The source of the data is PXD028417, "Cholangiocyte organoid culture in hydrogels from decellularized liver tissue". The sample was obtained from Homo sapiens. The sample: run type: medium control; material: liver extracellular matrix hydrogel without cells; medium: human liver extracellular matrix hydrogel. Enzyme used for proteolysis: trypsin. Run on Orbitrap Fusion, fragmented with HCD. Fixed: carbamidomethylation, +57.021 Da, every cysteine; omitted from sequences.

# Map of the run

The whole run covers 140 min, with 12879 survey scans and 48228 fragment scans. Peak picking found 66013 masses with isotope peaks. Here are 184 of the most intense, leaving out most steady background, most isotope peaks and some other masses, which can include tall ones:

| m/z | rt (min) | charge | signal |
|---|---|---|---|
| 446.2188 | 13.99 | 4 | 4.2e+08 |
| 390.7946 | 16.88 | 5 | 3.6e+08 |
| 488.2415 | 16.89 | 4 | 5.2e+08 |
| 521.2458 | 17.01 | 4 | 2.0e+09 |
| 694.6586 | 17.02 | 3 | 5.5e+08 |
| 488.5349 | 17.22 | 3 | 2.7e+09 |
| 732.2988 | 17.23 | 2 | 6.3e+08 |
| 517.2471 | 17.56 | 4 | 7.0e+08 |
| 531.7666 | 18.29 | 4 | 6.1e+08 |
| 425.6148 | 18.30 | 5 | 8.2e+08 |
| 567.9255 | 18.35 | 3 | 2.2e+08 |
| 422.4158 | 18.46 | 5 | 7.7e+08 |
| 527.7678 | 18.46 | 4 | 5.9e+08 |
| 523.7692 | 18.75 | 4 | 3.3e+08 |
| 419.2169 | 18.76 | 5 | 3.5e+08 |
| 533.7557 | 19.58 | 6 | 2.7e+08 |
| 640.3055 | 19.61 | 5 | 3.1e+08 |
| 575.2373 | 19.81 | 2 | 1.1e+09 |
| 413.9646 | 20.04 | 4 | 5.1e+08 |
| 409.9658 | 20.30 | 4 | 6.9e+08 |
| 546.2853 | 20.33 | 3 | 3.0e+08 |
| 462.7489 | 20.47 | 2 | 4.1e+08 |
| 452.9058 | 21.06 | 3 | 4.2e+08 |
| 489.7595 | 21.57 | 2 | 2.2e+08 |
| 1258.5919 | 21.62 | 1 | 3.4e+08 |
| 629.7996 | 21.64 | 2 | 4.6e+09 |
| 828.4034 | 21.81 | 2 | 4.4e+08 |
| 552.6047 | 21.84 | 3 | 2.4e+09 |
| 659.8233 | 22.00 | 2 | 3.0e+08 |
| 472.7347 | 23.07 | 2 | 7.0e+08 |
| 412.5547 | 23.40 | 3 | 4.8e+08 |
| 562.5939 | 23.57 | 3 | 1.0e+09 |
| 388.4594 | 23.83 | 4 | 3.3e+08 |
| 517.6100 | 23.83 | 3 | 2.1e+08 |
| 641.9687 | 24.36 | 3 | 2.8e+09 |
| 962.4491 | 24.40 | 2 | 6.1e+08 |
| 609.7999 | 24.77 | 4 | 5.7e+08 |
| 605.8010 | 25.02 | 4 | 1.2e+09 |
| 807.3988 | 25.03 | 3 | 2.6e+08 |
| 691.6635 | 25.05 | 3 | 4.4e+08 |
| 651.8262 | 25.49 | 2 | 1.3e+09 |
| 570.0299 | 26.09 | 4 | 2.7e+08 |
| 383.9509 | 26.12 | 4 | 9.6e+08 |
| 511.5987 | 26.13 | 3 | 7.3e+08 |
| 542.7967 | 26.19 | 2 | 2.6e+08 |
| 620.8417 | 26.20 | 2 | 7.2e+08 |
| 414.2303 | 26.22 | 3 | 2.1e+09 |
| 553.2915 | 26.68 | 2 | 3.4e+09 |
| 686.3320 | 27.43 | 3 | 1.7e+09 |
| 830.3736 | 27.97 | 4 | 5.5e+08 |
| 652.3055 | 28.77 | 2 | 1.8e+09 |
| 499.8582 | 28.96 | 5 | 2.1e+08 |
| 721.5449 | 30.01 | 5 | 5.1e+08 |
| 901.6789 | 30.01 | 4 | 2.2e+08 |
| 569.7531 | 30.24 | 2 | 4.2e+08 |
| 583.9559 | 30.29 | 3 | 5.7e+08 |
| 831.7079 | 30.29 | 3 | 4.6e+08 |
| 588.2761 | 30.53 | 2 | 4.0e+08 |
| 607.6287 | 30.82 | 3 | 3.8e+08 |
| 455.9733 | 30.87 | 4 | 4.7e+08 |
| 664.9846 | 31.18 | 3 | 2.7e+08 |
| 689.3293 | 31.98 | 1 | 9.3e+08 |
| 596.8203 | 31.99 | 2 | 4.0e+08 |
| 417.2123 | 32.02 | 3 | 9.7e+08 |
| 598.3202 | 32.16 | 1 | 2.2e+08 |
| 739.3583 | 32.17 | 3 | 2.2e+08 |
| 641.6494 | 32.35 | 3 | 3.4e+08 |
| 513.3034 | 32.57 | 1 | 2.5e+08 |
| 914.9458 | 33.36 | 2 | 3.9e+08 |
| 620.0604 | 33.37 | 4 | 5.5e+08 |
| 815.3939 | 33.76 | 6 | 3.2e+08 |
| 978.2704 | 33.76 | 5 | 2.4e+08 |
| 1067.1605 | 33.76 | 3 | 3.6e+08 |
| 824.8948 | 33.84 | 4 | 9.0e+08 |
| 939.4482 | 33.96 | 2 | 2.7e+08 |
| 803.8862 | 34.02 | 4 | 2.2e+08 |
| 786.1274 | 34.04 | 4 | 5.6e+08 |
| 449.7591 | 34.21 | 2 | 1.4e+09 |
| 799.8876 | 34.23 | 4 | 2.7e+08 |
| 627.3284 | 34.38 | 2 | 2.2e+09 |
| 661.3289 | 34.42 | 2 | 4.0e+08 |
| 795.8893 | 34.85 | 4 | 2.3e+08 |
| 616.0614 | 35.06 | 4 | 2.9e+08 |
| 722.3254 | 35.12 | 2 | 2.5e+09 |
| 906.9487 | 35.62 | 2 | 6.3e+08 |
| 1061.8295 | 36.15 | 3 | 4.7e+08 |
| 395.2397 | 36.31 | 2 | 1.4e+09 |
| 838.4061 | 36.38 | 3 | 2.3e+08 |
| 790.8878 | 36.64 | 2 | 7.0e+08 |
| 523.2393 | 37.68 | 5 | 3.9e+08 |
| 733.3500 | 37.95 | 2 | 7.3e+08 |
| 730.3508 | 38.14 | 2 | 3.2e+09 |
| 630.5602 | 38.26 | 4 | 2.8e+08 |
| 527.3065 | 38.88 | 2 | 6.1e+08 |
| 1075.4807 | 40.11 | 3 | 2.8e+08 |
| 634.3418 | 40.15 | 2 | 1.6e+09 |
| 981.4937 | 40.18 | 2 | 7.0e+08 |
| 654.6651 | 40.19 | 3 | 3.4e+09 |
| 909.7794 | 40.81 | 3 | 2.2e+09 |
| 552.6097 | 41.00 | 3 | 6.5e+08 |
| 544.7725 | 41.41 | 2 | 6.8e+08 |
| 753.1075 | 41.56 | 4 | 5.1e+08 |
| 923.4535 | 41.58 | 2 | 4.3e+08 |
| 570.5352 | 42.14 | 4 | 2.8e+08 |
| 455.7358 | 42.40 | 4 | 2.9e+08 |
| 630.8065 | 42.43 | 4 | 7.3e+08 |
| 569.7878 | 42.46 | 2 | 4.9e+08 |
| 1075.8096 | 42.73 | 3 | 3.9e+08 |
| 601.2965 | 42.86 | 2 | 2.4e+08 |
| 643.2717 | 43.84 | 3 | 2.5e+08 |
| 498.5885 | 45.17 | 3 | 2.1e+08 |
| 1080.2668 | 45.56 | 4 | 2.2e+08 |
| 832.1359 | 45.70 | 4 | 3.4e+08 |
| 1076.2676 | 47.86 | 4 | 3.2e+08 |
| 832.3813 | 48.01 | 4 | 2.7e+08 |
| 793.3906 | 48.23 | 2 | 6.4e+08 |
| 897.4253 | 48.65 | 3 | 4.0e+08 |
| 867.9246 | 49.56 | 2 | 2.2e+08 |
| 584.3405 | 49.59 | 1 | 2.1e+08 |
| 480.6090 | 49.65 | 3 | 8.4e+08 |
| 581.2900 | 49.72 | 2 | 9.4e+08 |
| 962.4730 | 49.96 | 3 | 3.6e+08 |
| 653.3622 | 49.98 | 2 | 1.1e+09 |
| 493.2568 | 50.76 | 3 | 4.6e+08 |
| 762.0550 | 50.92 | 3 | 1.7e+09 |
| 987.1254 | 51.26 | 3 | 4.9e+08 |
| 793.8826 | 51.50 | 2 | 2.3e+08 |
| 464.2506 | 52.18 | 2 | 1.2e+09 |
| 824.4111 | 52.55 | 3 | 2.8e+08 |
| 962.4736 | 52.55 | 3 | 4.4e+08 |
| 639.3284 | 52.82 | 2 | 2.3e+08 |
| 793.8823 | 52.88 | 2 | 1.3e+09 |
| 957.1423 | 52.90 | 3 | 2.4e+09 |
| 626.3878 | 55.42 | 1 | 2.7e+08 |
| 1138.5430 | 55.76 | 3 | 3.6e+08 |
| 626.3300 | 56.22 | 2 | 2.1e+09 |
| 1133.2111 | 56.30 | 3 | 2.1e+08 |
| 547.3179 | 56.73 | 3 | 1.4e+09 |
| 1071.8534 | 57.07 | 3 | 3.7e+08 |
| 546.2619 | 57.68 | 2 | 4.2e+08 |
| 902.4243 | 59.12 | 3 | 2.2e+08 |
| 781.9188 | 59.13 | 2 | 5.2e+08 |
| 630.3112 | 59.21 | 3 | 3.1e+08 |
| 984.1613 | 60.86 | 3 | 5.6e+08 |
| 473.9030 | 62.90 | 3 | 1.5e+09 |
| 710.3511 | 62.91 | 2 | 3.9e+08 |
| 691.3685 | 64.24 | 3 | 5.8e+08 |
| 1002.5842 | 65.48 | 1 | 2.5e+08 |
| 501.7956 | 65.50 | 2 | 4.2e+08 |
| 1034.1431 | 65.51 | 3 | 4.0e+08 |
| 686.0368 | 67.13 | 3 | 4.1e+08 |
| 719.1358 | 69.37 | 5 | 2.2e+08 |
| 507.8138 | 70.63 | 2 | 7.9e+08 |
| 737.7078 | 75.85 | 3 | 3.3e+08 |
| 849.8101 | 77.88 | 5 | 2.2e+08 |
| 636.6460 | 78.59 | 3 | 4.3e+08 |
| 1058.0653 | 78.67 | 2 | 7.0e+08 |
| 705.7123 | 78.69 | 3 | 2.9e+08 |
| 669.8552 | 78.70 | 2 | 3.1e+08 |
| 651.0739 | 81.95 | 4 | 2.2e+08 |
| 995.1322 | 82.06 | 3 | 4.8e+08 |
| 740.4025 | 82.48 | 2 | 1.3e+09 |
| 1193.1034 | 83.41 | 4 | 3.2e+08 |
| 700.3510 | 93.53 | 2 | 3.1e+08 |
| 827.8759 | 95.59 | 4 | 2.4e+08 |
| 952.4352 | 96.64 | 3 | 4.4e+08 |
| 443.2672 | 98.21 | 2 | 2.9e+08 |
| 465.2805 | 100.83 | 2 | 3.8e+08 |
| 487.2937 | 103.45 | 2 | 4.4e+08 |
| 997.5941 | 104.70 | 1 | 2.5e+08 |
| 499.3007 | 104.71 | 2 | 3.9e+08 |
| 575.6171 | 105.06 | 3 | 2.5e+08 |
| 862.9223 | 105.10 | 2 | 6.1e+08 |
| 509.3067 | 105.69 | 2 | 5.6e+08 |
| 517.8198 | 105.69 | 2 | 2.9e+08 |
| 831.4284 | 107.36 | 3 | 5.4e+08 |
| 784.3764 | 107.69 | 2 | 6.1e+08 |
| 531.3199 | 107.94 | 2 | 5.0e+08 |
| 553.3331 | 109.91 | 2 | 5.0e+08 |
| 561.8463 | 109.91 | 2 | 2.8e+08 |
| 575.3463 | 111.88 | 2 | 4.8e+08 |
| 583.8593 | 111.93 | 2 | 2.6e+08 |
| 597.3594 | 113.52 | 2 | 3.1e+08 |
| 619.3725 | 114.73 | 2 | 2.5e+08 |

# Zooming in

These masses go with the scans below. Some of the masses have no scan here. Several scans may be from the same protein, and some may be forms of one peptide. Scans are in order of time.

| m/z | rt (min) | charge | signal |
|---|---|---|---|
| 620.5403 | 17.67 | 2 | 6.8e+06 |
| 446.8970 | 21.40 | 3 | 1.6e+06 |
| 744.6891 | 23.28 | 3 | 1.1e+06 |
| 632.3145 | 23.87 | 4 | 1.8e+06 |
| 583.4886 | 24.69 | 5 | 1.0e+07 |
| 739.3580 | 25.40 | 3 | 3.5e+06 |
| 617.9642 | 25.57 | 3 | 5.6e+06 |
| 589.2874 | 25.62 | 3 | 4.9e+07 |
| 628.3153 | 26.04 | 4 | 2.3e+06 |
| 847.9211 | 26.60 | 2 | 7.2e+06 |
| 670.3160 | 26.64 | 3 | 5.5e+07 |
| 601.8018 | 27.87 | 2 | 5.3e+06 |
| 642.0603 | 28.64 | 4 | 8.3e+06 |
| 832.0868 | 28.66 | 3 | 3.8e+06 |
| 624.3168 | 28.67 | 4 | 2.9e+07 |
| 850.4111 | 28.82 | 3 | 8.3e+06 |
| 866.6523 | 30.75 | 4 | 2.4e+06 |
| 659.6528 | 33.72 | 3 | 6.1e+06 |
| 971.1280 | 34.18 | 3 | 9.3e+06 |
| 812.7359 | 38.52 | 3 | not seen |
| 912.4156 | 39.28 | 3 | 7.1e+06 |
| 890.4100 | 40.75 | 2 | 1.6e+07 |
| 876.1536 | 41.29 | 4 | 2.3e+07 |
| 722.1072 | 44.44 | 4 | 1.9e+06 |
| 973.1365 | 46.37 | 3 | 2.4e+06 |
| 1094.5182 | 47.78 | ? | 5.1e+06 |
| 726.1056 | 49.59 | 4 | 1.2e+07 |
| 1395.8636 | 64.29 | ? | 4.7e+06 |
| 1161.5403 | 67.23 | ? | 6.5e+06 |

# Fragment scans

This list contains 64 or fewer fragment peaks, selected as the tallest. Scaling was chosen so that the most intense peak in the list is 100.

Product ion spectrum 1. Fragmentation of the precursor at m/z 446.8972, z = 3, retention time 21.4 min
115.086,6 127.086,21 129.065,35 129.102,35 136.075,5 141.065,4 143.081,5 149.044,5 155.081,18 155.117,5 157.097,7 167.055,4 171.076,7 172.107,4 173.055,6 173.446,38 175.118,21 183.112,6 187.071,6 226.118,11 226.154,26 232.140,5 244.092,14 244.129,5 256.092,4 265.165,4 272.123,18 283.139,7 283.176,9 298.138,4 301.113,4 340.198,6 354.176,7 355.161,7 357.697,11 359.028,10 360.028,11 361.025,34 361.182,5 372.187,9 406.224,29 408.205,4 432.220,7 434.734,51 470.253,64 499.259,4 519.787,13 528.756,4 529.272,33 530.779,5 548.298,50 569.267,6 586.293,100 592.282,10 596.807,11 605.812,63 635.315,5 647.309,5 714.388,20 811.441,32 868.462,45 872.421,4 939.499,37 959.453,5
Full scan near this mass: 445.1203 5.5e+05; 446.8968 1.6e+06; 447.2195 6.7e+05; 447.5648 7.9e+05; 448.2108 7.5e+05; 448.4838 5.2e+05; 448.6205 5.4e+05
Ranked matches:
* GADGVAGPKGPAGER (confidence 0.99)
Fragment assignments:
y6 586.293
y10++ 470.253
y13++ 605.812
y9++ 434.734
y12++ 548.298
y9 868.462
y10 939.499
b2 129.065
GV-CO internal 129.102
y5 529.272
y8 811.441
y8++ 406.224
PK internal 226.154
y1 175.118
GP-CO internal 127.086
y7 714.388
DGV internal 272.123
GP internal 155.081
b3 244.092
y11++ 519.787
y13-H2O++ 596.807
AGP internal 226.118
y7++ 357.697
GPK internal 283.176
GPAG internal 283.139
y4 432.220
PAGE internal 355.161
GV internal 157.097
AD internal 187.071
DG internal 173.055
GPKG internal 340.198
y6-NH3 569.267
y3 361.182
b4 301.113

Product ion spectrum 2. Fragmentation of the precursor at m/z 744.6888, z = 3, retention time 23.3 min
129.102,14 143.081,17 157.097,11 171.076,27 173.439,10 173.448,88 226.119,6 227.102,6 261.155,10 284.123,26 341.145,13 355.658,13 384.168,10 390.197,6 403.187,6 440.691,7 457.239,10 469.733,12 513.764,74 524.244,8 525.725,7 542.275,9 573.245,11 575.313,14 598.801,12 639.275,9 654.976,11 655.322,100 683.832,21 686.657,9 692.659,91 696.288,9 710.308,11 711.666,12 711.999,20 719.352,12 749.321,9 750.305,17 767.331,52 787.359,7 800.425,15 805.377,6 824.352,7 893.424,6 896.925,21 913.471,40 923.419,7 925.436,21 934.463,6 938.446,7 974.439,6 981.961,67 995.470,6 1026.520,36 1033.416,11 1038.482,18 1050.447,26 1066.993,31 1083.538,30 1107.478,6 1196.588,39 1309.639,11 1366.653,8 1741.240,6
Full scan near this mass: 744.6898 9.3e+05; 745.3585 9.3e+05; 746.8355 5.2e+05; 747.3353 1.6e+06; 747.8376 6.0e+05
Ranked matches:
* VGP[Oxidation]P[Oxidation]GPSGNAGP[Oxidation]P[Oxidation]GP[Oxidation]P[Oxidation]GPAGKEGGK (confidence 0.90)
Fragment assignments:
y14++ 655.322
y23+++ 692.659
y11++ 513.764
y22++ 981.961
y10 913.471
y13 1196.588
y11 1026.520
y24++ 1066.993
y12 1083.538
GP[Oxidation] internal 171.076
GP[Oxidation]P[Oxidation] internal 284.123
y21++ 925.436
y20++ 896.925
y15++ 683.832
y24+++ isotope 711.999
y23++ 1038.482
GP[Oxidation]-CO internal 143.081
y9 800.425
a2 129.102
y6 575.313
GP[Oxidation]P[Oxidation]G internal 341.145
y24+++ 711.666
y16++ 719.352
y13++ 598.801
y22+++ 654.976
b2 157.097
y14 1309.639
y3 261.155
y10++ 457.239
y12++ 542.275
y15 1366.653
b11 923.419
y4 390.197
P[Oxidation]P[Oxidation] internal 227.102
GPA internal 226.119

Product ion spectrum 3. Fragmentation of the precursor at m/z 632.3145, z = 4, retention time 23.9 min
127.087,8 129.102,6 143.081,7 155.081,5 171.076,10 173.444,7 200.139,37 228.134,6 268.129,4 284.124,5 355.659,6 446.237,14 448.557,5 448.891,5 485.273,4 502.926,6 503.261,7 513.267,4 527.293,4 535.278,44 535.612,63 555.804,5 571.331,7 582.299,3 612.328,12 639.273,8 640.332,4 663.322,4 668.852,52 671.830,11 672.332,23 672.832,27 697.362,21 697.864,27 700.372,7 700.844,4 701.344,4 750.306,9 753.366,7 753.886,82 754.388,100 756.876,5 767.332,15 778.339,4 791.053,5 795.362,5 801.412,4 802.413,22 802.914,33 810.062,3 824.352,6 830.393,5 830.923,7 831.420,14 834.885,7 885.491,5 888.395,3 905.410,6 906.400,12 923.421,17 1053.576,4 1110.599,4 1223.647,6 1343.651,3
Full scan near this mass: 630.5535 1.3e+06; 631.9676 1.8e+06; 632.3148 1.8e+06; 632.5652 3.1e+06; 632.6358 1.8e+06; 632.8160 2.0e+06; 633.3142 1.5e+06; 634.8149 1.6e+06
Ranked matches:
* VGPP[Oxidation]GP[Oxidation]SGNAGPP[Oxidation]GP[Oxidation]P[Oxidation]GPAGKEGGKGPR (confidence 0.15)
* VGP[Oxidation]P[Oxidation]GPSGNAGPP[Oxidation]GP[Oxidation]P[Oxidation]GPAGKEGGKGPR (confidence 0.15)
* something else (confidence 0.70)
Same sequence; the site is what is uncertain.
Fragment assignments (first sequence):
y16++ isotope 754.388
y16++ 753.886
y17+++ isotope 535.612
y14++ 668.852
y17+++ 535.278
y17++ isotope 802.914
y15++ isotope 697.864
y17++ 802.413
y15++ 697.362
b11 923.421
y14+++ 446.237
y18++ isotope 831.420
b11-NH3 906.400
y13++ 612.328
P[Oxidation]G internal 171.076
GP-CO internal 127.087
y7 700.372
y16+++ isotope 503.261
P[Oxidation]G-CO internal 143.081
y6 571.331
y18++ 830.923
y13 1223.647
b11-H2O 905.410
y16+++ 502.926
a2 129.102
y12++ 555.804
y9 885.491
GP internal 155.081
b9 795.362
P[Oxidation]GP[Oxidation] internal 284.124
GPP[Oxidation] internal 268.129
y11 1053.576
y11++ 527.293
y12 1110.599
b9-NH3 778.339

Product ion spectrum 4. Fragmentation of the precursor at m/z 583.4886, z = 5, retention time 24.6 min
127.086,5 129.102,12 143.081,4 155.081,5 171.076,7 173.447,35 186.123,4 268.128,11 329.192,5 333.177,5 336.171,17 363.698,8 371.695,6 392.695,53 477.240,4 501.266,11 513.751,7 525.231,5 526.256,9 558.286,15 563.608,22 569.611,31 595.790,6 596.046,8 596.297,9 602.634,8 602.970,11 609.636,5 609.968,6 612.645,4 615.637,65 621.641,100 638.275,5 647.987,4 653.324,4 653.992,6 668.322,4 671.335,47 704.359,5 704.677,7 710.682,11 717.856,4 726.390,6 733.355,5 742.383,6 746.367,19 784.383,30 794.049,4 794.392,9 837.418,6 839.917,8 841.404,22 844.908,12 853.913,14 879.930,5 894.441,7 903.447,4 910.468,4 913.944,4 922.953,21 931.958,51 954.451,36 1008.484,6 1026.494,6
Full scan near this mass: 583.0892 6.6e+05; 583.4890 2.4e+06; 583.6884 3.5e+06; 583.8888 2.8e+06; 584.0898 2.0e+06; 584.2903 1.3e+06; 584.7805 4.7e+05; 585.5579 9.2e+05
Ranked matches:
* EGGKGPRGETGPAGRP[Oxidation]GEVGPP[Oxidation]GP[Oxidation]P[Oxidation]GPAGEK (confidence 0.35)
* something else (confidence 0.65)
Fragment assignments:
b20+++ 621.641
y8++ 392.695
b20++ 931.958
y7 671.335
y10 954.451
b18+++ 569.611
y8 784.383
y9 841.404
b20-H2O++ 922.953
y7++ 336.171
y6 558.286
b18++ 853.913
y1-H2O 129.102
b18-H2O++ 844.908
b23+++ 710.682
y5 501.266
b19+++ isotope 602.970
GPP[Oxidation] internal 268.128
b6 526.256
b19+++ 602.634
b19-H2O++ 894.441
P[Oxidation]G internal 171.076
b11++ 513.751
b21+++ 653.992
b11-H2O 1008.484
y13-NH3++ 595.790
b11 1026.494
y3 333.177
GP-CO internal 127.086
GP internal 155.081
b15++ 704.359
P[Oxidation]GPAGE internal 525.231
b19++ 903.447
y7-H2O 653.324
GK internal 186.123
P[Oxidation]G-CO internal 143.081

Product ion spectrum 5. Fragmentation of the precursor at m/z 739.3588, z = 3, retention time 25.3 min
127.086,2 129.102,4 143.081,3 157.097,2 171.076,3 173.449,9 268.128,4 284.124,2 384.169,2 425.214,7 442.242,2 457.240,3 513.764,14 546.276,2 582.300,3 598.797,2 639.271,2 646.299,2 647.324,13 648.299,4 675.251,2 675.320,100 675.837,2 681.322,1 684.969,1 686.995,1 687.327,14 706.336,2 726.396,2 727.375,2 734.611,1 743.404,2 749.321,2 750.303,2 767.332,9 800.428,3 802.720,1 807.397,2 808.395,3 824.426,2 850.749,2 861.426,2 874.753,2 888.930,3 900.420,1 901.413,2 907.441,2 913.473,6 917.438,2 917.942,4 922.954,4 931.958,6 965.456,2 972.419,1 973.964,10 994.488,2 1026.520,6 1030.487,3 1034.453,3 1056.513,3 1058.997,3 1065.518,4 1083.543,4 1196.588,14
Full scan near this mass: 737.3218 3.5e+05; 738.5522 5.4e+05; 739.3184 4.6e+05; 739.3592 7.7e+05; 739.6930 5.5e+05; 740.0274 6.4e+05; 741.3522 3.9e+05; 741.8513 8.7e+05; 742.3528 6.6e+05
Relative to scan 2, the neutral mass is about 15.99 Da lighter. Recurring here: scan 2's y9, y10, y10++, y11, y11++, y12, y13 and y13++. Moved by the same mass, divided by the ion's charge: scan 2's y14++ to 647.324, y15++ to 675.837, y20++ to 888.930, y21++ to 917.438, y22++ to 973.964.
Ranked matches:
* VGP[Oxidation]P[Oxidation]GPSGNAGPP[Oxidation]GP[Oxidation]P[Oxidation]GPAGKEGGK (confidence 0.90)
Fragment assignments:
y23+++ 687.327
y11++ 513.764
y13 1196.588
y14++ 647.324
y22++ 973.964
y10 913.473
y11 1026.520
a2 129.102
y12 1083.543
P[Oxidation]GP internal 268.128
y21++ isotope 917.942
y24++ 1058.997
y23++ 1030.487
y9 800.428
y20++ 888.930
y10++ 457.240
y22-NH3++ 965.456
y15++ 675.837
y21++ 917.438
GP[Oxidation]P[Oxidation] internal 284.124
y24+++ 706.336
b2 157.097
y8 743.404
y13++ 598.797
b8 681.322

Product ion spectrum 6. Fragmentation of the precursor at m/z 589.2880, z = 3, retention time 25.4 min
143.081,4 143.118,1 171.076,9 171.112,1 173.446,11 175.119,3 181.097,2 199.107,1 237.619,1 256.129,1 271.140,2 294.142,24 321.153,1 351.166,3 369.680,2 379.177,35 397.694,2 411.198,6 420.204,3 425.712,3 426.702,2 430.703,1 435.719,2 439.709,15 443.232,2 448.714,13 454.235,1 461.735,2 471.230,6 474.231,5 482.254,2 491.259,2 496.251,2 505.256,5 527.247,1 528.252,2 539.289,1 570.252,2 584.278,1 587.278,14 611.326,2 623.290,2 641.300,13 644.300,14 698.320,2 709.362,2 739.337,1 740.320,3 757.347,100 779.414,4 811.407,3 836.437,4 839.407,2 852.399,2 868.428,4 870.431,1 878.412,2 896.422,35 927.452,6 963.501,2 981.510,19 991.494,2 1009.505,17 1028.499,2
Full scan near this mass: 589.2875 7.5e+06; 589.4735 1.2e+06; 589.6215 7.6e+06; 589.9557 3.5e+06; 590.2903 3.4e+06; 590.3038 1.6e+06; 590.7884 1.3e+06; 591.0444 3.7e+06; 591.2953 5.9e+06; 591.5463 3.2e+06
Ranked matches:
* GARGEP[Oxidation]GPTGLP[Oxidation]GP[Oxidation]P[Oxidation]GER (confidence 0.75)
* something else (confidence 0.25)
Fragment assignments:
y7 757.347
y7++ 379.177
b10 896.422
y5++ 294.142
a11 981.510
b11 1009.505
b10-H2O++ 439.709
y6 644.300
y5 587.278
b10++ 448.714
b7 641.300
P[Oxidation]G internal 171.076
b5 471.230
b9-H2O++ 411.198
y9 927.452
y4 474.231
b11++ 505.256
a10 868.428
P[Oxidation]G-CO internal 143.081
y7-NH3 740.320
b9++ 420.204
y1 175.119
a9 811.407
y5-NH3 570.252
y10 1028.499
b10-H2O 878.412
b11-H2O++ 496.251
b11-H2O 991.494
b7-H2O 623.290
b8++ 369.680
y8++ 435.719
b9 839.407
a5 443.232
y3++ 181.097
y4++ 237.619
GL internal 171.112
GPT internal 256.129
b7++ 321.153
y8 870.431
GL-CO internal 143.118
b6 584.278
PT internal 199.107
y7-H2O 739.337

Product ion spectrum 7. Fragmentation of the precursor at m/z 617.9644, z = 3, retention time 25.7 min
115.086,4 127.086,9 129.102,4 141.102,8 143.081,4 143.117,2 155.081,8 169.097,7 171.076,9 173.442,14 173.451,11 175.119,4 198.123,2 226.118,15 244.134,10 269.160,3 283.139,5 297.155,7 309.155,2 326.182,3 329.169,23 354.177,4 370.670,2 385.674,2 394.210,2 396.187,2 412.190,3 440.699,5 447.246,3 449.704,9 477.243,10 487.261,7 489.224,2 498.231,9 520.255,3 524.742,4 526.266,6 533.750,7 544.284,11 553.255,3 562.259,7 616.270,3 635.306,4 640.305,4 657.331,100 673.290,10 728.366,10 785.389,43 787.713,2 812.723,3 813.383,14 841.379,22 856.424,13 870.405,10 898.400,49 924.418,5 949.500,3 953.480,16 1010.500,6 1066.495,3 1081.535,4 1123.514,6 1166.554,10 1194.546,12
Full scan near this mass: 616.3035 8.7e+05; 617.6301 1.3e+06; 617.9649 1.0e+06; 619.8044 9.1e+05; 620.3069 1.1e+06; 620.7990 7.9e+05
Ranked matches: unidentified

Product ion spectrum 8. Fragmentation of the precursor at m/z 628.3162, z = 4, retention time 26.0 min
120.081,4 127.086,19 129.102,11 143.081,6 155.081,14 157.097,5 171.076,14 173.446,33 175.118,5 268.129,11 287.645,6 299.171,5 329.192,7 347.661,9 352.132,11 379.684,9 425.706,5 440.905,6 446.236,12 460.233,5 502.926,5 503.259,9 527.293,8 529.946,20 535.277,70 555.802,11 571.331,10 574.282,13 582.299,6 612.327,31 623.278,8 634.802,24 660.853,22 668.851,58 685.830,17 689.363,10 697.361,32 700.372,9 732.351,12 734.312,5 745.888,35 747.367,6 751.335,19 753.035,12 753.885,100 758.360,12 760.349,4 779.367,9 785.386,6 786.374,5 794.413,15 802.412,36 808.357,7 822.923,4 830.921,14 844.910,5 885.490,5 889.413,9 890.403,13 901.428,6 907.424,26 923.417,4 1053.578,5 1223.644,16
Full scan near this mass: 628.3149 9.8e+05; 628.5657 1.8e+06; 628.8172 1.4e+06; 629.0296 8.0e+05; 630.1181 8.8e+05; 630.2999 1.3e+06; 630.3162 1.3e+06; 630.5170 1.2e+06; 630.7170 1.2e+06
Ranked matches:
* VGPP[Oxidation]GPSGNAGPP[Oxidation]GP[Oxidation]P[Oxidation]GPAGKEGGKGPR (confidence 0.40)
* VGPP[Oxidation]GPSGNAGP[Oxidation]P[Oxidation]GPP[Oxidation]GPAGKEGGKGPR (confidence 0.15)
* something else (confidence 0.45)
Same sequence; the site is what is uncertain.
Fragment assignments (first sequence):
y16++ 753.885
y17+++ 535.277
y14++ 668.851
y17++ 802.412
y15++ 697.361
y13++ 612.327
b11 907.424
GP-CO internal 127.086
y13 1223.644
P[Oxidation]G internal 171.076
GP internal 155.081
y18++ 830.921
b11-NH3 890.403
y14+++ 446.236
y25+++ 753.035
a2 129.102
GPP[Oxidation] internal 268.129
y12++ 555.802
y6 571.331
y7 700.372
b9 779.367
b6-H2O 503.259
b11-H2O 889.413
y11++ 527.293
y3 329.192
P[Oxidation]G-CO internal 143.081
y26+++ 785.386
y9 885.490
y16+++ 502.926
y11 1053.578
y1 175.118
b2 157.097

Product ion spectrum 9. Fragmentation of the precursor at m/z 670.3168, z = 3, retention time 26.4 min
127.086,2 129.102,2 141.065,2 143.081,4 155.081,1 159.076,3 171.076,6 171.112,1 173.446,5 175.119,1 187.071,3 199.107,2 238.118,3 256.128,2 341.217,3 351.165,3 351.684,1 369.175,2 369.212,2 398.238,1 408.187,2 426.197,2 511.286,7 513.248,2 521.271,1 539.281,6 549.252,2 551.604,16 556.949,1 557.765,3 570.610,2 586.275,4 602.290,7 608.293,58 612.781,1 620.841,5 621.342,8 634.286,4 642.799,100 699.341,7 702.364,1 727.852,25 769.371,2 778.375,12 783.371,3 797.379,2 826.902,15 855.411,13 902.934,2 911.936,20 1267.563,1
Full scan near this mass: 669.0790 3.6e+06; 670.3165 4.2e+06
Ranked matches:
* GEP[Oxidation]GPTGLP[Oxidation]GP[Oxidation]P[Oxidation]GERGGP[Oxidation]GSR (confidence 0.75)
* something else (confidence 0.25)
Fragment assignments:
y13++ 642.799
y19+++ 608.293
y15++ 727.852
y19++ 911.936
y17++ 826.902
y18++ 855.411
y16++ 778.375
y14++ 699.341
P[Oxidation]GPTGL internal 539.281
P[Oxidation]G internal 171.076
y12++ 586.275
y13-NH3++ 634.286
P[Oxidation]G-CO internal 143.081
b2 187.071
y11++ 557.765
a2 159.076
GPT-H2O internal 238.118
PTGL internal 369.212
y11-NH3++ 549.252
P[Oxidation]GPTG internal 426.197
P[Oxidation]GPT internal 369.175
PT internal 199.107
y18+++ 570.610
y16-H2O++ 769.371
GP-CO internal 127.086
y19-H2O++ 902.934
GPT internal 256.128
GL internal 171.112
y7++ 351.684
y13-NH3 1267.563
GP internal 155.081
y1 175.119
y7 702.364

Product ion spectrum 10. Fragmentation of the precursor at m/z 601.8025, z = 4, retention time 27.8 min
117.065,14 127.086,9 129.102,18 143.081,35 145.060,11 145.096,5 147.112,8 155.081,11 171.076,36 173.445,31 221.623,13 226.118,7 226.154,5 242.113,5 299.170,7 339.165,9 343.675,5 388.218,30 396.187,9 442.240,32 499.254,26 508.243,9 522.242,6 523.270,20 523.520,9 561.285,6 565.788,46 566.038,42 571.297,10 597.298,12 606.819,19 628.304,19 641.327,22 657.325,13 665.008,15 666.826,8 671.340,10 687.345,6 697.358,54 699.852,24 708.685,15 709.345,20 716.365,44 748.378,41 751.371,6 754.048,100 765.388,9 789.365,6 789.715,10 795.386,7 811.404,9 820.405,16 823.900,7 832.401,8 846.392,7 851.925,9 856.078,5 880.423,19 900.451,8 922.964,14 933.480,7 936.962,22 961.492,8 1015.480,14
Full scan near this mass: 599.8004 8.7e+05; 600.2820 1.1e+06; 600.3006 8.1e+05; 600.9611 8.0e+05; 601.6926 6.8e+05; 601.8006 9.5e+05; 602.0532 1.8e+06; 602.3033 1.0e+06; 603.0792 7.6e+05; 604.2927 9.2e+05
Ranked matches:
* GSP[Oxidation]GPAGPKGSPGEAGRP[Oxidation]GEAGLP[Oxidation]GAK (confidence 0.65)
* GSPGP[Oxidation]AGPKGSPGEAGRP[Oxidation]GEAGLP[Oxidation]GAK (confidence 0.05)
* something else (confidence 0.30)
Same sequence; the site is what is uncertain.
Fragment assignments (first sequence):
y25+++ 754.048
y23+++ 697.358
y25++++ 565.788
y24+++ 716.365
y25++++ isotope 566.038
y16++ 748.378
P[Oxidation]G internal 171.076
P[Oxidation]G-CO internal 143.081
y4 388.218
y16+++ 499.254
y15++ 699.852
y21+++ 641.327
y13++ 606.819
y1-H2O 129.102
y18++ 820.405
y22+++ 665.008
a2 117.065
precursor-H2O++++ 597.298
GP internal 155.081
b2 145.060
y14++ 671.340
y12++ 571.297
P[Oxidation]GPA internal 339.165
P[Oxidation]GPAG internal 396.187
y18-H2O++ 811.404
GP-CO internal 127.086
b9 765.388
y1 147.112
y21++ 961.492
GPA internal 226.118
b18++ 795.386
b19++ 823.900
PK internal 226.154
GSP internal 242.113

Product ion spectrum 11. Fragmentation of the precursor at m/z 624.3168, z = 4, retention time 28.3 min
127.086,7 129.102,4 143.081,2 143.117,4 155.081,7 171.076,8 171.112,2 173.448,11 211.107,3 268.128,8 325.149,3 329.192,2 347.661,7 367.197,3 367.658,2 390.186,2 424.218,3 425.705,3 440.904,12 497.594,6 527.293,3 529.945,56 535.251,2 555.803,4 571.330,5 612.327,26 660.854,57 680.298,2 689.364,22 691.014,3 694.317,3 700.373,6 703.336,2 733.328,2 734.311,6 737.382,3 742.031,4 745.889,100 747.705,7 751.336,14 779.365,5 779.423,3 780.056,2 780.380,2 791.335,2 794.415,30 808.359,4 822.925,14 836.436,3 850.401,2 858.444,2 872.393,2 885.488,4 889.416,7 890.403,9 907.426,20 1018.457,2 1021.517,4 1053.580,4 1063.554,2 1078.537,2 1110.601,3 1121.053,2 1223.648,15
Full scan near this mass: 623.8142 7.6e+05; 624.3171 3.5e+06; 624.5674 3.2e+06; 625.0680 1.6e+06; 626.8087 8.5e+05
Ranked matches:
* VGPP[Oxidation]GPSGNAGPP[Oxidation]GPP[Oxidation]GPAGKEGGKGPR (confidence 0.85)
* something else (confidence 0.15)
Fragment assignments:
y16++ 745.889
y14++ 660.854
y17+++ 529.945
y17++ 794.415
y13++ 612.327
y15++ 689.364
b11 907.426
y13 1223.648
y18++ 822.925
y14+++ 440.904
b11-NH3 890.403
P[Oxidation]G internal 171.076
GPP[Oxidation] internal 268.128
GP-CO internal 127.086
y25+++ 747.705
b11-H2O 889.416
GP internal 155.081
y16+++ 497.594
y7 700.373
y6 571.330
b9 779.365
y11 1053.580
y12++ 555.803
y9 885.488
a2 129.102
y11++ 527.293
b5 424.218
GPP[Oxidation]G internal 325.149
y12 1110.601
b4 367.197
y23+++ 691.014
y16-NH3++ 737.382
PP[Oxidation] internal 211.107
b10 850.401
y26+++ 780.056
y3 329.192
PP[Oxidation]GPP[Oxidation]G internal 535.251
y19++ 858.444
P[Oxidation]G-CO internal 143.081
y25++ 1121.053

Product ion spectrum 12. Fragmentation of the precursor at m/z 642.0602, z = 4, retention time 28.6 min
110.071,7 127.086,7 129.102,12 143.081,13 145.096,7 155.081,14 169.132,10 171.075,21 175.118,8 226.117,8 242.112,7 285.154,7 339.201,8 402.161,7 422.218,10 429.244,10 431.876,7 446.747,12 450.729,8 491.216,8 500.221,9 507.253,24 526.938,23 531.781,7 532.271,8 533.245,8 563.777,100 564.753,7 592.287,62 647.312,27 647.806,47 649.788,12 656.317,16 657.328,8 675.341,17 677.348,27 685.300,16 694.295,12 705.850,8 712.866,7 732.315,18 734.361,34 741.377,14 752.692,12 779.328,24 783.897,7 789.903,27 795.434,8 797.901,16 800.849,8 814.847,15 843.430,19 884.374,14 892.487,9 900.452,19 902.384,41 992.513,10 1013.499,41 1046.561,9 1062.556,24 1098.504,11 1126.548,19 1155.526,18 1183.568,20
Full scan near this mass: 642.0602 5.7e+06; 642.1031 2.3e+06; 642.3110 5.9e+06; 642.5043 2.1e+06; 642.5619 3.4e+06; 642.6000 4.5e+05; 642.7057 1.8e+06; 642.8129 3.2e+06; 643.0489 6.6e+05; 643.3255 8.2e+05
Ranked matches: no peptide assigned

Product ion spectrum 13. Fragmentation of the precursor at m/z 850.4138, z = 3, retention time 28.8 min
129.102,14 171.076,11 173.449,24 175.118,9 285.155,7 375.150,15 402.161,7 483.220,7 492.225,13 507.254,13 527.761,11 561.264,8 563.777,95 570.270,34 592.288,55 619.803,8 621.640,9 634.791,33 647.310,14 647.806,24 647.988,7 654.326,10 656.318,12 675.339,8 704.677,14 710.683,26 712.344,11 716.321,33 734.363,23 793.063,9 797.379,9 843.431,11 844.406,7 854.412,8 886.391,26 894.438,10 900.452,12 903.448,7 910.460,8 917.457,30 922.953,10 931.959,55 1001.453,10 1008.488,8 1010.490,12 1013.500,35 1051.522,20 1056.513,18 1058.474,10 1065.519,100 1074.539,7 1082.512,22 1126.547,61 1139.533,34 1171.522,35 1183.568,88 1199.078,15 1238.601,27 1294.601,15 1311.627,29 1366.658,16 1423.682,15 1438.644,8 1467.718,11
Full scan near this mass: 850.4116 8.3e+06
Ranked matches:
* GDTGAKGEP[Oxidation]GPVGVQGP[Oxidation]P[Oxidation]GPAGEEGKR (confidence 0.75)
* something else (confidence 0.25)
Fragment assignments:
y11++ 563.777
y12 1183.568
y11 1126.547
y12++ 592.288
y10 1013.500
b13++ 570.270
b13 1139.533
b8 716.321
y19++ 917.457
y13 1311.627
b14 1238.601
b10 886.391
y13-NH3++ 647.806
y15++ 734.363
b12 1082.512
b15 1366.658
b16 1423.682
y13-NH3 1294.601
y13-H2O++ 647.310
b11++ 492.225
y10++ 507.254
y13++ 656.318
y21++ 1010.490
y9 900.452
P[Oxidation]G internal 171.076
y15 1467.718
b16++ 712.344
y8 843.431
y1 175.118
y25+++ 793.063
y6 675.339
b13-H2O++ 561.264
b14++ 619.803
precursor-H2O+++ 844.406
GVQ internal 285.155
b11-H2O++ 483.220
y22++ 1074.539
b5 402.161

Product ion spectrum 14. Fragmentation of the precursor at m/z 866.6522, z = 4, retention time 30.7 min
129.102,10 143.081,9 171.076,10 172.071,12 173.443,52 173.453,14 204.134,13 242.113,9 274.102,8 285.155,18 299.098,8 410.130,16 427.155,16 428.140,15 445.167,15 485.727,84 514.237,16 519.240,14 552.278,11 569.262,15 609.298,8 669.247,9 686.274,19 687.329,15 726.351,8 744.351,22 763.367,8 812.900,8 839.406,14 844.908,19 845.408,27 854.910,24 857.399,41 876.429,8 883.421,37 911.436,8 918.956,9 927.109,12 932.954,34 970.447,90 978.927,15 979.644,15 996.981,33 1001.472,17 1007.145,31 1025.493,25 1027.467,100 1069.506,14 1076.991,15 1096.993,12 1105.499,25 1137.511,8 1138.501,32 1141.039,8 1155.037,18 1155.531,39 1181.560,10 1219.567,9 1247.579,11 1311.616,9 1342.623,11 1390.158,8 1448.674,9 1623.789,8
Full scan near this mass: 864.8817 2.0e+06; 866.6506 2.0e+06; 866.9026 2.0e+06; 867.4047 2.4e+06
Ranked matches:
* GNSGEP[Oxidation]GAP[Oxidation]GSKGDTGAKGEP[Oxidation]GPVGVQGP[Oxidation]P[Oxidation]GPAGEEGK (confidence 0.35)
* something else (confidence 0.65)
Fragment assignments:
y11 1027.467
y10 970.447
y10++ 485.727
y9 857.399
y12 1155.531
y12-NH3 1138.501
y33+++ 1007.145
b25++ 1105.499
y8 744.351
b8 686.274
GVQ internal 285.155
b26++ 1155.037
y11++ 514.237
b5-H2O 427.155
y12-H2O++ 569.262
y7 687.329
b24++ 1076.991
b5 445.167
b22++ 978.927
b5-NH3 428.140
y18++ 839.406
y5 519.240
y2 204.134
b25-NH3++ 1096.993
b2 172.071
b28++ 1247.579
y1-H2O 129.102
P[Oxidation]G internal 171.076
P[Oxidation]GA internal 242.113
P[Oxidation]G-CO internal 143.081
y14 1311.616
b8-NH3 669.247
y12-H2O 1137.511
b4-NH3 299.098
SGE internal 274.102

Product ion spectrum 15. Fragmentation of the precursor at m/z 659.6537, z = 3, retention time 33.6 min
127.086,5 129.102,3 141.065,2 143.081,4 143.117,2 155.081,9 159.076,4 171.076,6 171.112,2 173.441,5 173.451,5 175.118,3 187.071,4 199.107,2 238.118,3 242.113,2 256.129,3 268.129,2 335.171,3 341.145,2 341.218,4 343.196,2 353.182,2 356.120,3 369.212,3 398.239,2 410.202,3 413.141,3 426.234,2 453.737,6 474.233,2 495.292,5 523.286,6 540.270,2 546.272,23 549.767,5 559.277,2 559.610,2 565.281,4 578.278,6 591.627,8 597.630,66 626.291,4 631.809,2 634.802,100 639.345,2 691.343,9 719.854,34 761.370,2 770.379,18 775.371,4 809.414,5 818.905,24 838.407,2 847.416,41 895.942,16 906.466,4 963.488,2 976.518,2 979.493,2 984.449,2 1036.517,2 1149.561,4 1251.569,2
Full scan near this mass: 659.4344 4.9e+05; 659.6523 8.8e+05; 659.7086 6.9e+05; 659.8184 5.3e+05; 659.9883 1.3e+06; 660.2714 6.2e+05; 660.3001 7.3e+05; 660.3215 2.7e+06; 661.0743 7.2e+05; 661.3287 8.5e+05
Ranked matches:
* GEPGPTGLP[Oxidation]GPP[Oxidation]GERGGP[Oxidation]GSR (confidence 0.75)
* something else (confidence 0.25)
Fragment assignments:
y13++ 634.802
y19+++ 597.630
y18++ 847.416
y15++ 719.854
y17++ 818.905
y16++ 770.379
y19++ 895.942
PG internal 155.081
y14++ 691.343
PGPTGL internal 523.286
y12++ 578.278
P[Oxidation]G internal 171.076
PG-CO internal 127.086
y11++ 549.767
y13-NH3++ 626.291
y18+++ 565.281
a2 159.076
b2 187.071
P[Oxidation]G-CO internal 143.081
a3 256.129
y1 175.118
PGPTG internal 410.202
PTGL internal 369.212
y18-H2O++ 838.407
GL-CO internal 143.117
PGPT internal 353.182
PT internal 199.107
y16-H2O++ 761.370
y10-NH3 984.449
GL internal 171.112
y13-NH3 1251.569
P[Oxidation]GP internal 268.129
b4 341.145

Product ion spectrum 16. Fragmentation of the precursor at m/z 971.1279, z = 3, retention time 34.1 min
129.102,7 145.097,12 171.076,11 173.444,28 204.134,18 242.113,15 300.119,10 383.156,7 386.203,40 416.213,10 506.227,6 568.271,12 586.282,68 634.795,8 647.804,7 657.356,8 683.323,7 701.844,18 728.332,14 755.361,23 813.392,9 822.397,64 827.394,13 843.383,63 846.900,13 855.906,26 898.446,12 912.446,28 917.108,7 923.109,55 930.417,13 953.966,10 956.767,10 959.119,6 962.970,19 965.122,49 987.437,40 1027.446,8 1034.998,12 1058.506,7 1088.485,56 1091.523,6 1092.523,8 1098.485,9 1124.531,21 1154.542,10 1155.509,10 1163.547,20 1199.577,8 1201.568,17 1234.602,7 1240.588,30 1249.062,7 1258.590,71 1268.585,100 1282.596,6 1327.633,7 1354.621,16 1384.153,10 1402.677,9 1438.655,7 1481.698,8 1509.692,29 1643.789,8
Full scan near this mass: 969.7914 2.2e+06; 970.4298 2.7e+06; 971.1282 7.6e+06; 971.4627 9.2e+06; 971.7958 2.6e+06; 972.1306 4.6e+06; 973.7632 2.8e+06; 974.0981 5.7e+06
Ranked matches: no confident match

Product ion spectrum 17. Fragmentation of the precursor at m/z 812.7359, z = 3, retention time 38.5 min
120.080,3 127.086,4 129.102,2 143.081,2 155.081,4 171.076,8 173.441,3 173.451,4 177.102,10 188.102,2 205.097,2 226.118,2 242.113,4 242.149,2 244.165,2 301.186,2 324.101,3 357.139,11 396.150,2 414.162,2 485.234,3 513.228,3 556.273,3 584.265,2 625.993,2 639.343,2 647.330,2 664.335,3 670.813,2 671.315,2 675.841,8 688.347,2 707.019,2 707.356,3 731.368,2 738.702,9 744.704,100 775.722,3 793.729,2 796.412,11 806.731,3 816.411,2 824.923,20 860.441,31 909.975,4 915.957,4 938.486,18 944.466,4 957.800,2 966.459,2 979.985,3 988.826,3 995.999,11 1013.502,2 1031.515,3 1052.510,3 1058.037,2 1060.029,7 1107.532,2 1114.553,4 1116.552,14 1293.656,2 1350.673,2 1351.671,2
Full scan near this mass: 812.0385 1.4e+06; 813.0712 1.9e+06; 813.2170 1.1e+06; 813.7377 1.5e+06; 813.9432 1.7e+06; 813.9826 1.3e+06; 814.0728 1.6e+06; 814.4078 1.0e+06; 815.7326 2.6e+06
Ranked matches:
* GFP[Oxidation]GADGVAGP[Oxidation]KGPAGERGSP[Oxidation]GPAGPK (confidence 0.70)
* something else (confidence 0.30)
Fragment assignments:
y25+++ 744.704
y19++ 860.441
y18++ 824.923
y21++ 938.486
y25++ 1116.552
y17++ 796.412
P[Oxidation]GAD internal 357.139
y22++ 995.999
a2 177.102
y15++ 675.841
P[Oxidation]G internal 171.076
y24++ 1060.029
P[Oxidation]GA internal 242.113
GP internal 155.081
y20++ 909.975
GP-CO internal 127.086
y23++ 1031.515
P[Oxidation]GADGV internal 513.228
y24+++ isotope 707.356
precursor-H2O+++ 806.731
imm(F) 120.080
y15 isotope 1351.671
y15 1350.673
GPA internal 226.118
y1-H2O 129.102
b2 205.097
P[Oxidation]G-CO internal 143.081
y14++ 647.330
P[Oxidation]K internal 242.149
y2 244.165
y3 301.186
P[Oxidation]GADG internal 414.162
y24+++ 707.019
y14 1293.656
y7 639.343
y16-NH3++ 731.368
y18-NH3++ 816.411
y26+++ 793.729

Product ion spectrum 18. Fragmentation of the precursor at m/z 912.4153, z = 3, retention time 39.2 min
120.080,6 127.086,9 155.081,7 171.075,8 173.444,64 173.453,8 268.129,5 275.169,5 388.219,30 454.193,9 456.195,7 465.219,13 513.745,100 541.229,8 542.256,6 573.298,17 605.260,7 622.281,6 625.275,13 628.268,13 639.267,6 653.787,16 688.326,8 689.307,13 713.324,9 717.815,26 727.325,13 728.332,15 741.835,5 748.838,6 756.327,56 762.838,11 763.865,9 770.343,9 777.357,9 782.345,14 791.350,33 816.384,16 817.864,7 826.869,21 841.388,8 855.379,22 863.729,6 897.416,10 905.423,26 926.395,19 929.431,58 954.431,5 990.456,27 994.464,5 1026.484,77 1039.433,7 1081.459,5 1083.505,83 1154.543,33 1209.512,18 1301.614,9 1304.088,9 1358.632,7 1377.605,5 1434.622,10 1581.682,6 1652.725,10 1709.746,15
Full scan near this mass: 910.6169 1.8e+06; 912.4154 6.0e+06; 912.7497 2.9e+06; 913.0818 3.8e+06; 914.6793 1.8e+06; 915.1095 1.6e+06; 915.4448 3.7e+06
Ranked matches:
* GAP[Oxidation]GDRGEP[Oxidation]GP[Oxidation]P[Oxidation]GPAGFAGPP[Oxidation]GADGQP[Oxidation]GAK (confidence 0.65)
* something else (confidence 0.35)
Fragment assignments:
y11++ 513.745
y12 1083.505
y11 1026.484
y10 929.431
b8 756.327
y13 1154.543
b17++ 791.350
y4 388.219
y22++ 990.456
y20++ 905.423
b16++ 717.815
b19++ 855.379
b18++ 826.869
b10 926.395
b13 1209.512
y6 573.298
b14++ 653.787
y9 816.384
a8 728.332
b19 1709.746
b17-H2O++ 782.345
y10++ 465.219
P[Oxidation]GDRGE internal 628.268
b15++ 689.307
b18 1652.725
b16 1434.622
y28++ 1304.088
GP-CO internal 127.086
y17++ 763.865
y14 1301.614
P[Oxidation]GP[Oxidation]P[Oxidation]G internal 454.193
P[Oxidation]G internal 171.075
y7 688.326
GP internal 155.081
b18-H2O++ 817.864
y15 1358.632
b13++ 605.260
y12++ 542.256
b17 1581.682
imm(F) 120.080
b15 1377.605
y3 275.169
P[Oxidation]GP internal 268.129

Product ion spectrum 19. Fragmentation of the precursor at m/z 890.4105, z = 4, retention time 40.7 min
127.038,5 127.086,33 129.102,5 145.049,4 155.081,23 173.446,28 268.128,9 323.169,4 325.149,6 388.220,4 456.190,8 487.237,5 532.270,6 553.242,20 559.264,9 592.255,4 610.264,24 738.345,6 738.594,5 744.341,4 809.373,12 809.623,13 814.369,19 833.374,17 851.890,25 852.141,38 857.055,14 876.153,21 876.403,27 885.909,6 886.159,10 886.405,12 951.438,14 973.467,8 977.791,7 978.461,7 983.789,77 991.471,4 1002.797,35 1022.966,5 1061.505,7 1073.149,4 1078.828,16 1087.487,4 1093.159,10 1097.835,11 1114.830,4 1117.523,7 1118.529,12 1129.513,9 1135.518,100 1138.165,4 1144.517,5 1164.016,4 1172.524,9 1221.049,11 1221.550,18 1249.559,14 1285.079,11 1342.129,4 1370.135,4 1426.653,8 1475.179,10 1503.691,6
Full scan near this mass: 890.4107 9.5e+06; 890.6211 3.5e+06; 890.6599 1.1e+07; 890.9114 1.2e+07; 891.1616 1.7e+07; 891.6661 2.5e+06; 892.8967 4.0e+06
Ranked matches:
* GPP[Oxidation]GPMGPP[Oxidation]GLAGPP[Oxidation]GESGREGAP[Oxidation]GAEGSP[Oxidation]GRDGSP[Oxidation]GAK (confidence 0.70)
* something else (confidence 0.30)
Fragment assignments:
y37+++ 1135.518
y32+++ 983.789
y37++++ isotope 852.141
y33+++ 1002.797
a2 127.086
y38++++ isotope 876.403
y37++++ 851.890
b7 610.264
b2 155.081
y38++++ 876.153
b6 553.242
y26+++ 814.369
b27++ 1221.550
y27+++ 833.374
y35+++ 1078.828
y31+++ 951.438
y28+++ 857.055
y27++ 1249.559
precursor-NH3++++ isotope 886.405
b13 1118.529
y26++ 1221.049
y36+++ 1097.835
y28++ 1285.079
precursor-NH3++++ 886.159
y32++ 1475.179
y25++ 1172.524
y12++ 559.264
b3 268.128
P[Oxidation]GPMG internal 456.190
y31++ 1426.653
y10 973.467
b12 1061.505
y12 1117.523
b4 325.149
precursor-H2O++++ 885.909
y6 532.270
y33++ 1503.691
y22++ 1022.966
y1-H2O 129.102
y10++ 487.237
y4 388.220
b38+++ 1138.165
y30++ 1370.135
y25-NH3++ 1164.016
y16++ 744.341
b7-H2O 592.255
y23++ 1087.487

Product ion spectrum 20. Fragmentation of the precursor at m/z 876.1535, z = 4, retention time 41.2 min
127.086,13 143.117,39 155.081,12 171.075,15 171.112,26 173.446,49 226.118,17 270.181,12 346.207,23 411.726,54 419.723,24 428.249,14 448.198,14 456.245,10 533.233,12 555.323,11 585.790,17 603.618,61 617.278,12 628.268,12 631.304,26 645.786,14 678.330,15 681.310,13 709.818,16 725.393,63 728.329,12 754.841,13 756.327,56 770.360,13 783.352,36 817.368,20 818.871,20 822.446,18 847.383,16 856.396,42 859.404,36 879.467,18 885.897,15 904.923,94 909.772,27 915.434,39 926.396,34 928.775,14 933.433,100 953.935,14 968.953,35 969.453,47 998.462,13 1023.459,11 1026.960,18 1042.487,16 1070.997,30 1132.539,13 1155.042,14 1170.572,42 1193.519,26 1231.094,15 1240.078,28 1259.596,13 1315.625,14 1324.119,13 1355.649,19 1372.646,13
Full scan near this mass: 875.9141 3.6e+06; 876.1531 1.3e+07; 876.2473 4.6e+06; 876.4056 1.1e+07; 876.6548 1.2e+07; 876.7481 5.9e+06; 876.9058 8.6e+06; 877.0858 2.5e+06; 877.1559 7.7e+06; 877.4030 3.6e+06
Ranked matches:
* GAP[Oxidation]GDRGEP[Oxidation]GPP[Oxidation]GPAGFAGPP[Oxidation]GADGQPGAKGEP[Oxidation]GDAGAK (confidence 0.40)
* something else (confidence 0.60)
Fragment assignments:
y21++ 933.433
y20++ 904.923
y20+++ 603.618
b8 756.327
y22++ isotope 969.453
y13 1170.572
y19++ 856.396
b17++ 783.352
y29+++ 859.404
y22++ 968.953
b10 926.396
y24++ 1070.997
y28++ 1240.078
b13 1193.519
y7 631.304
y4 346.207
y9 817.368
b18++ 818.871
y15 1355.649
y13++ 585.790
QP internal 226.118
b19++ 847.383
b16++ 709.818
y23++ 1042.487
P[Oxidation]G internal 171.075
y15++ 678.330
y26++ 1155.042
b14++ 645.786
GP-CO internal 127.086
y26+++ 770.360
b15++ 681.310
P[Oxidation]GDRGE internal 628.268
a8 728.329
GP internal 155.081

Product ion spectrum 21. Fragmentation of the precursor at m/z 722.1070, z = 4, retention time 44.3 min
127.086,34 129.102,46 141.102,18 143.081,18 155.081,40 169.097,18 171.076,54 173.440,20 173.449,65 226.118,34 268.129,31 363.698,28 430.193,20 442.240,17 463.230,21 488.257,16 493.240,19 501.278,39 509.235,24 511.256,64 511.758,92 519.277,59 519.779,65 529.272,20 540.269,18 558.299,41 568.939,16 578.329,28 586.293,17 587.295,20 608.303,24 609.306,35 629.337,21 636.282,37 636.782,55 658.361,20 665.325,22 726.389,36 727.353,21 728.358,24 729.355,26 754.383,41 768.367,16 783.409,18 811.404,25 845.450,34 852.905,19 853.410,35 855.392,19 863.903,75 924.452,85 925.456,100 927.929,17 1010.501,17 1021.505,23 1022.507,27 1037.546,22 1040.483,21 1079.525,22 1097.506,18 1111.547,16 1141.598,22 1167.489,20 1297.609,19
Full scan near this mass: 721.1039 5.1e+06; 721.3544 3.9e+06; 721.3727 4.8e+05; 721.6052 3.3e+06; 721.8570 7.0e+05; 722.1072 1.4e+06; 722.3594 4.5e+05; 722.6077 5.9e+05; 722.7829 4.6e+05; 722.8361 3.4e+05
Ranked matches:
* GLTGPIGPP[Oxidation]GPAGAP[Oxidation]GDKGESGP[Oxidation]SGPAGPTGAR (confidence 0.35)
* something else (confidence 0.65)
Fragment assignments:
y12-H2O++ 511.758
y19++ 863.903
y6 558.299
y5 501.278
y8 726.389
y10-NH3 853.410
GPA internal 226.118
b10-H2O 845.450
GPP[Oxidation] internal 268.129
b7-H2O 578.329
y8++ 363.698
y12-H2O 1022.507
b14-H2O 1141.598
y24++ 1040.483
y7 629.337
DKGE internal 430.193
PP[Oxidation]GPAG internal 493.240
y19-NH3++ 855.392
y9 783.409
y21++ 927.929

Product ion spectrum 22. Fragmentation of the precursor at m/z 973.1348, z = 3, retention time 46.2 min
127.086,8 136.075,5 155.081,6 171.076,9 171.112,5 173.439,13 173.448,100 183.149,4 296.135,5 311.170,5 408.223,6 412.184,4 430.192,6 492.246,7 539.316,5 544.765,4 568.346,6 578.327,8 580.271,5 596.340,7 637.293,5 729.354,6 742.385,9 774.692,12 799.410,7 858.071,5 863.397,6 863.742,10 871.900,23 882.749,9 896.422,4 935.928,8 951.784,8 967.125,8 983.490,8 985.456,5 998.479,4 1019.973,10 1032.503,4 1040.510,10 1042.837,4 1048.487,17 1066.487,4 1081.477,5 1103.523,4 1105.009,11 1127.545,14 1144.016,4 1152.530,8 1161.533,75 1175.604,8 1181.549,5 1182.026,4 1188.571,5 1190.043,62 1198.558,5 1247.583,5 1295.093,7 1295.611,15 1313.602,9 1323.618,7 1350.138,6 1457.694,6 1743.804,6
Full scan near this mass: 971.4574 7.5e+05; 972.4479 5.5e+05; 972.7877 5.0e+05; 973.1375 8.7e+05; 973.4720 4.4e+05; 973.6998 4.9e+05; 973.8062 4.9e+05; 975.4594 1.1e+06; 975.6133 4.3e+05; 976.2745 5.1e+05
Ranked matches:
* GLTGPIGP[Oxidation]P[Oxidation]GP[Oxidation]AGAP[Oxidation]GDKGESGPSGP[Oxidation]AGPTGAR (confidence 0.15)
* GLTGPIGP[Oxidation]P[Oxidation]GP[Oxidation]AGAP[Oxidation]GDKGESGPSGPAGP[Oxidation]TGAR (confidence 0.15)
* something else (confidence 0.70)
Same sequence; the site is what is uncertain.
Fragment assignments (first sequence):
y26++ 1161.533
y27++ 1190.043
y24++ 1048.487
y15-H2O 1295.611
y13 1127.545
y25++ 1105.009
y23++ 1019.973
y12 1040.510
y15 1313.602
GP[Oxidation] internal 171.076
y8 742.385
y30+++ 882.749
b7-H2O 578.327
y11 983.490
y26-H2O++ 1152.530
GP-CO internal 127.086
precursor-H2O+++ 967.125
y11++ 492.246
b7 596.340
y9 799.410
y30++ 1323.618
DKGE internal 430.192
a7 568.346
GP internal 155.081
b5-H2O 408.223
b6 539.316
b2 171.112
b4-H2O 311.170
P[Oxidation]GP[Oxidation]AG internal 412.184

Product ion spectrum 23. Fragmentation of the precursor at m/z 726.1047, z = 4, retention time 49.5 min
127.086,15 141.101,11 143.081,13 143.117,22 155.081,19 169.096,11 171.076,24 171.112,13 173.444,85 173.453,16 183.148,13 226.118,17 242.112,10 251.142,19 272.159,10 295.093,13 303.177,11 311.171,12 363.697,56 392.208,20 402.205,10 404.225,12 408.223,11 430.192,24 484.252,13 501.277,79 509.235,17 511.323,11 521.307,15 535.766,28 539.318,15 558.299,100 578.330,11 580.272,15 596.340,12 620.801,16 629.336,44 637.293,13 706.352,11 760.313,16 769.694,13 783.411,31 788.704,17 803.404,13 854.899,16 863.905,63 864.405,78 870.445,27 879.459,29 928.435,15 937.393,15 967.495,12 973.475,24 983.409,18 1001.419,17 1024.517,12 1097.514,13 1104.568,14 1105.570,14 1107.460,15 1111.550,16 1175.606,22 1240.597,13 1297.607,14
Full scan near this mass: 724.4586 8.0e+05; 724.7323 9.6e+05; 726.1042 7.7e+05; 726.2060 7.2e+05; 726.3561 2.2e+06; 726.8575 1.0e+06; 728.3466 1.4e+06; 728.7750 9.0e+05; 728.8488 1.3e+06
Ranked matches: no confident match

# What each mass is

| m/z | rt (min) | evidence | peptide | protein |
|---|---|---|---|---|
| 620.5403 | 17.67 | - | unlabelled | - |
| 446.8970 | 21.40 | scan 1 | GADGVAGPKGPAGER | COL1A1 |
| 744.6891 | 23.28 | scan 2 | VGP[Oxidation]P[Oxidation]GPSGNAGP[Oxidation]P[Oxidation]GP[Oxidation]P[Oxidation]GPAGKEGGK | COL1A1 |
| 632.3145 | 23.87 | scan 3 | VGPP[Oxidation]GP[Oxidation]SGNAGPP[Oxidation]GP[Oxidation]P[Oxidation]GPAGKEGGKGPR (only a guess) | COL1A1, if the peptide is right |
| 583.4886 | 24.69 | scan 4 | EGGKGPRGETGPAGRP[Oxidation]GEVGPP[Oxidation]GP[Oxidation]P[Oxidation]GPAGEK (only a guess) | COL1A1, if the peptide is right |
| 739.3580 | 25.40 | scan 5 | VGP[Oxidation]P[Oxidation]GPSGNAGPP[Oxidation]GP[Oxidation]P[Oxidation]GPAGKEGGK | COL1A1 |
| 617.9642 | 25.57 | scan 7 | unlabelled | - |
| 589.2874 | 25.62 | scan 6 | GARGEP[Oxidation]GPTGLP[Oxidation]GP[Oxidation]P[Oxidation]GER (uncertain) | COL1A1, if the peptide is right |
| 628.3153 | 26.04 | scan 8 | VGPP[Oxidation]GPSGNAGPP[Oxidation]GP[Oxidation]P[Oxidation]GPAGKEGGKGPR (only a guess) | COL1A1, if the peptide is right |
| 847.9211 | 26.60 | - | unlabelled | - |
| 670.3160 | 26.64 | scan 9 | GEP[Oxidation]GPTGLP[Oxidation]GP[Oxidation]P[Oxidation]GERGGP[Oxidation]GSR (uncertain) | COL1A1, if the peptide is right |
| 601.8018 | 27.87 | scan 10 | GSP[Oxidation]GPAGPKGSPGEAGRP[Oxidation]GEAGLP[Oxidation]GAK (uncertain) | COL1A1, if the peptide is right |
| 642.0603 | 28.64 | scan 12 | unlabelled | - |
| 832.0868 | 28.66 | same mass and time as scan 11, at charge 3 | VGPP[Oxidation]GPSGNAGPP[Oxidation]GPP[Oxidation]GPAGKEGGKGPR | COL1A1 |
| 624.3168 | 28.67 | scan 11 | VGPP[Oxidation]GPSGNAGPP[Oxidation]GPP[Oxidation]GPAGKEGGKGPR | COL1A1 |
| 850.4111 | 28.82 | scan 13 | GDTGAKGEP[Oxidation]GPVGVQGP[Oxidation]P[Oxidation]GPAGEEGKR (uncertain) | COL1A1, if the peptide is right |
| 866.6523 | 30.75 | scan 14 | GNSGEP[Oxidation]GAP[Oxidation]GSKGDTGAKGEP[Oxidation]GPVGVQGP[Oxidation]P[Oxidation]GPAGEEGK (only a guess) | COL1A1, if the peptide is right |
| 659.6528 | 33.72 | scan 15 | GEPGPTGLP[Oxidation]GPP[Oxidation]GERGGP[Oxidation]GSR (uncertain) | COL1A1, if the peptide is right |
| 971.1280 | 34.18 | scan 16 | unlabelled | - |
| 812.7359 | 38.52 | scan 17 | GFP[Oxidation]GADGVAGP[Oxidation]KGPAGERGSP[Oxidation]GPAGPK (uncertain) | COL1A1, if the peptide is right |
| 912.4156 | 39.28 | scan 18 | GAP[Oxidation]GDRGEP[Oxidation]GP[Oxidation]P[Oxidation]GPAGFAGPP[Oxidation]GADGQP[Oxidation]GAK (uncertain) | COL1A1, if the peptide is right |
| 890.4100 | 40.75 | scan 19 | GPP[Oxidation]GPMGPP[Oxidation]GLAGPP[Oxidation]GESGREGAP[Oxidation]GAEGSP[Oxidation]GRDGSP[Oxidation]GAK (uncertain) | COL1A1, if the peptide is right |
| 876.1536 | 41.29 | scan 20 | GAP[Oxidation]GDRGEP[Oxidation]GPP[Oxidation]GPAGFAGPP[Oxidation]GADGQPGAKGEP[Oxidation]GDAGAK (only a guess) | COL1A1, if the peptide is right |
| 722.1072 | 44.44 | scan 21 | GLTGPIGPP[Oxidation]GPAGAP[Oxidation]GDKGESGP[Oxidation]SGPAGPTGAR (only a guess) | COL1A1, if the peptide is right |
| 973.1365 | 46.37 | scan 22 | GLTGPIGP[Oxidation]P[Oxidation]GP[Oxidation]AGAP[Oxidation]GDKGESGPSGP[Oxidation]AGPTGAR (only a guess) | COL1A1, if the peptide is right |
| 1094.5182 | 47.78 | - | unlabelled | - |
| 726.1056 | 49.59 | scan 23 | unlabelled | - |
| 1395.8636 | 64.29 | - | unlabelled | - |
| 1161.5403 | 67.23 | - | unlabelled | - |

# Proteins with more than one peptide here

- Scans 1, 2, 5 and 11: 3 peptides of Collagen alpha-1(I) chain (COL1A1, P02452). These scans cover residues 497-511 and 883-910 of its 1464 residues. Scans 3, 4, 6, 8, 9, 10, 13, 14, 15, 17, 18, 19, 20, 21 and 22 may belong here too.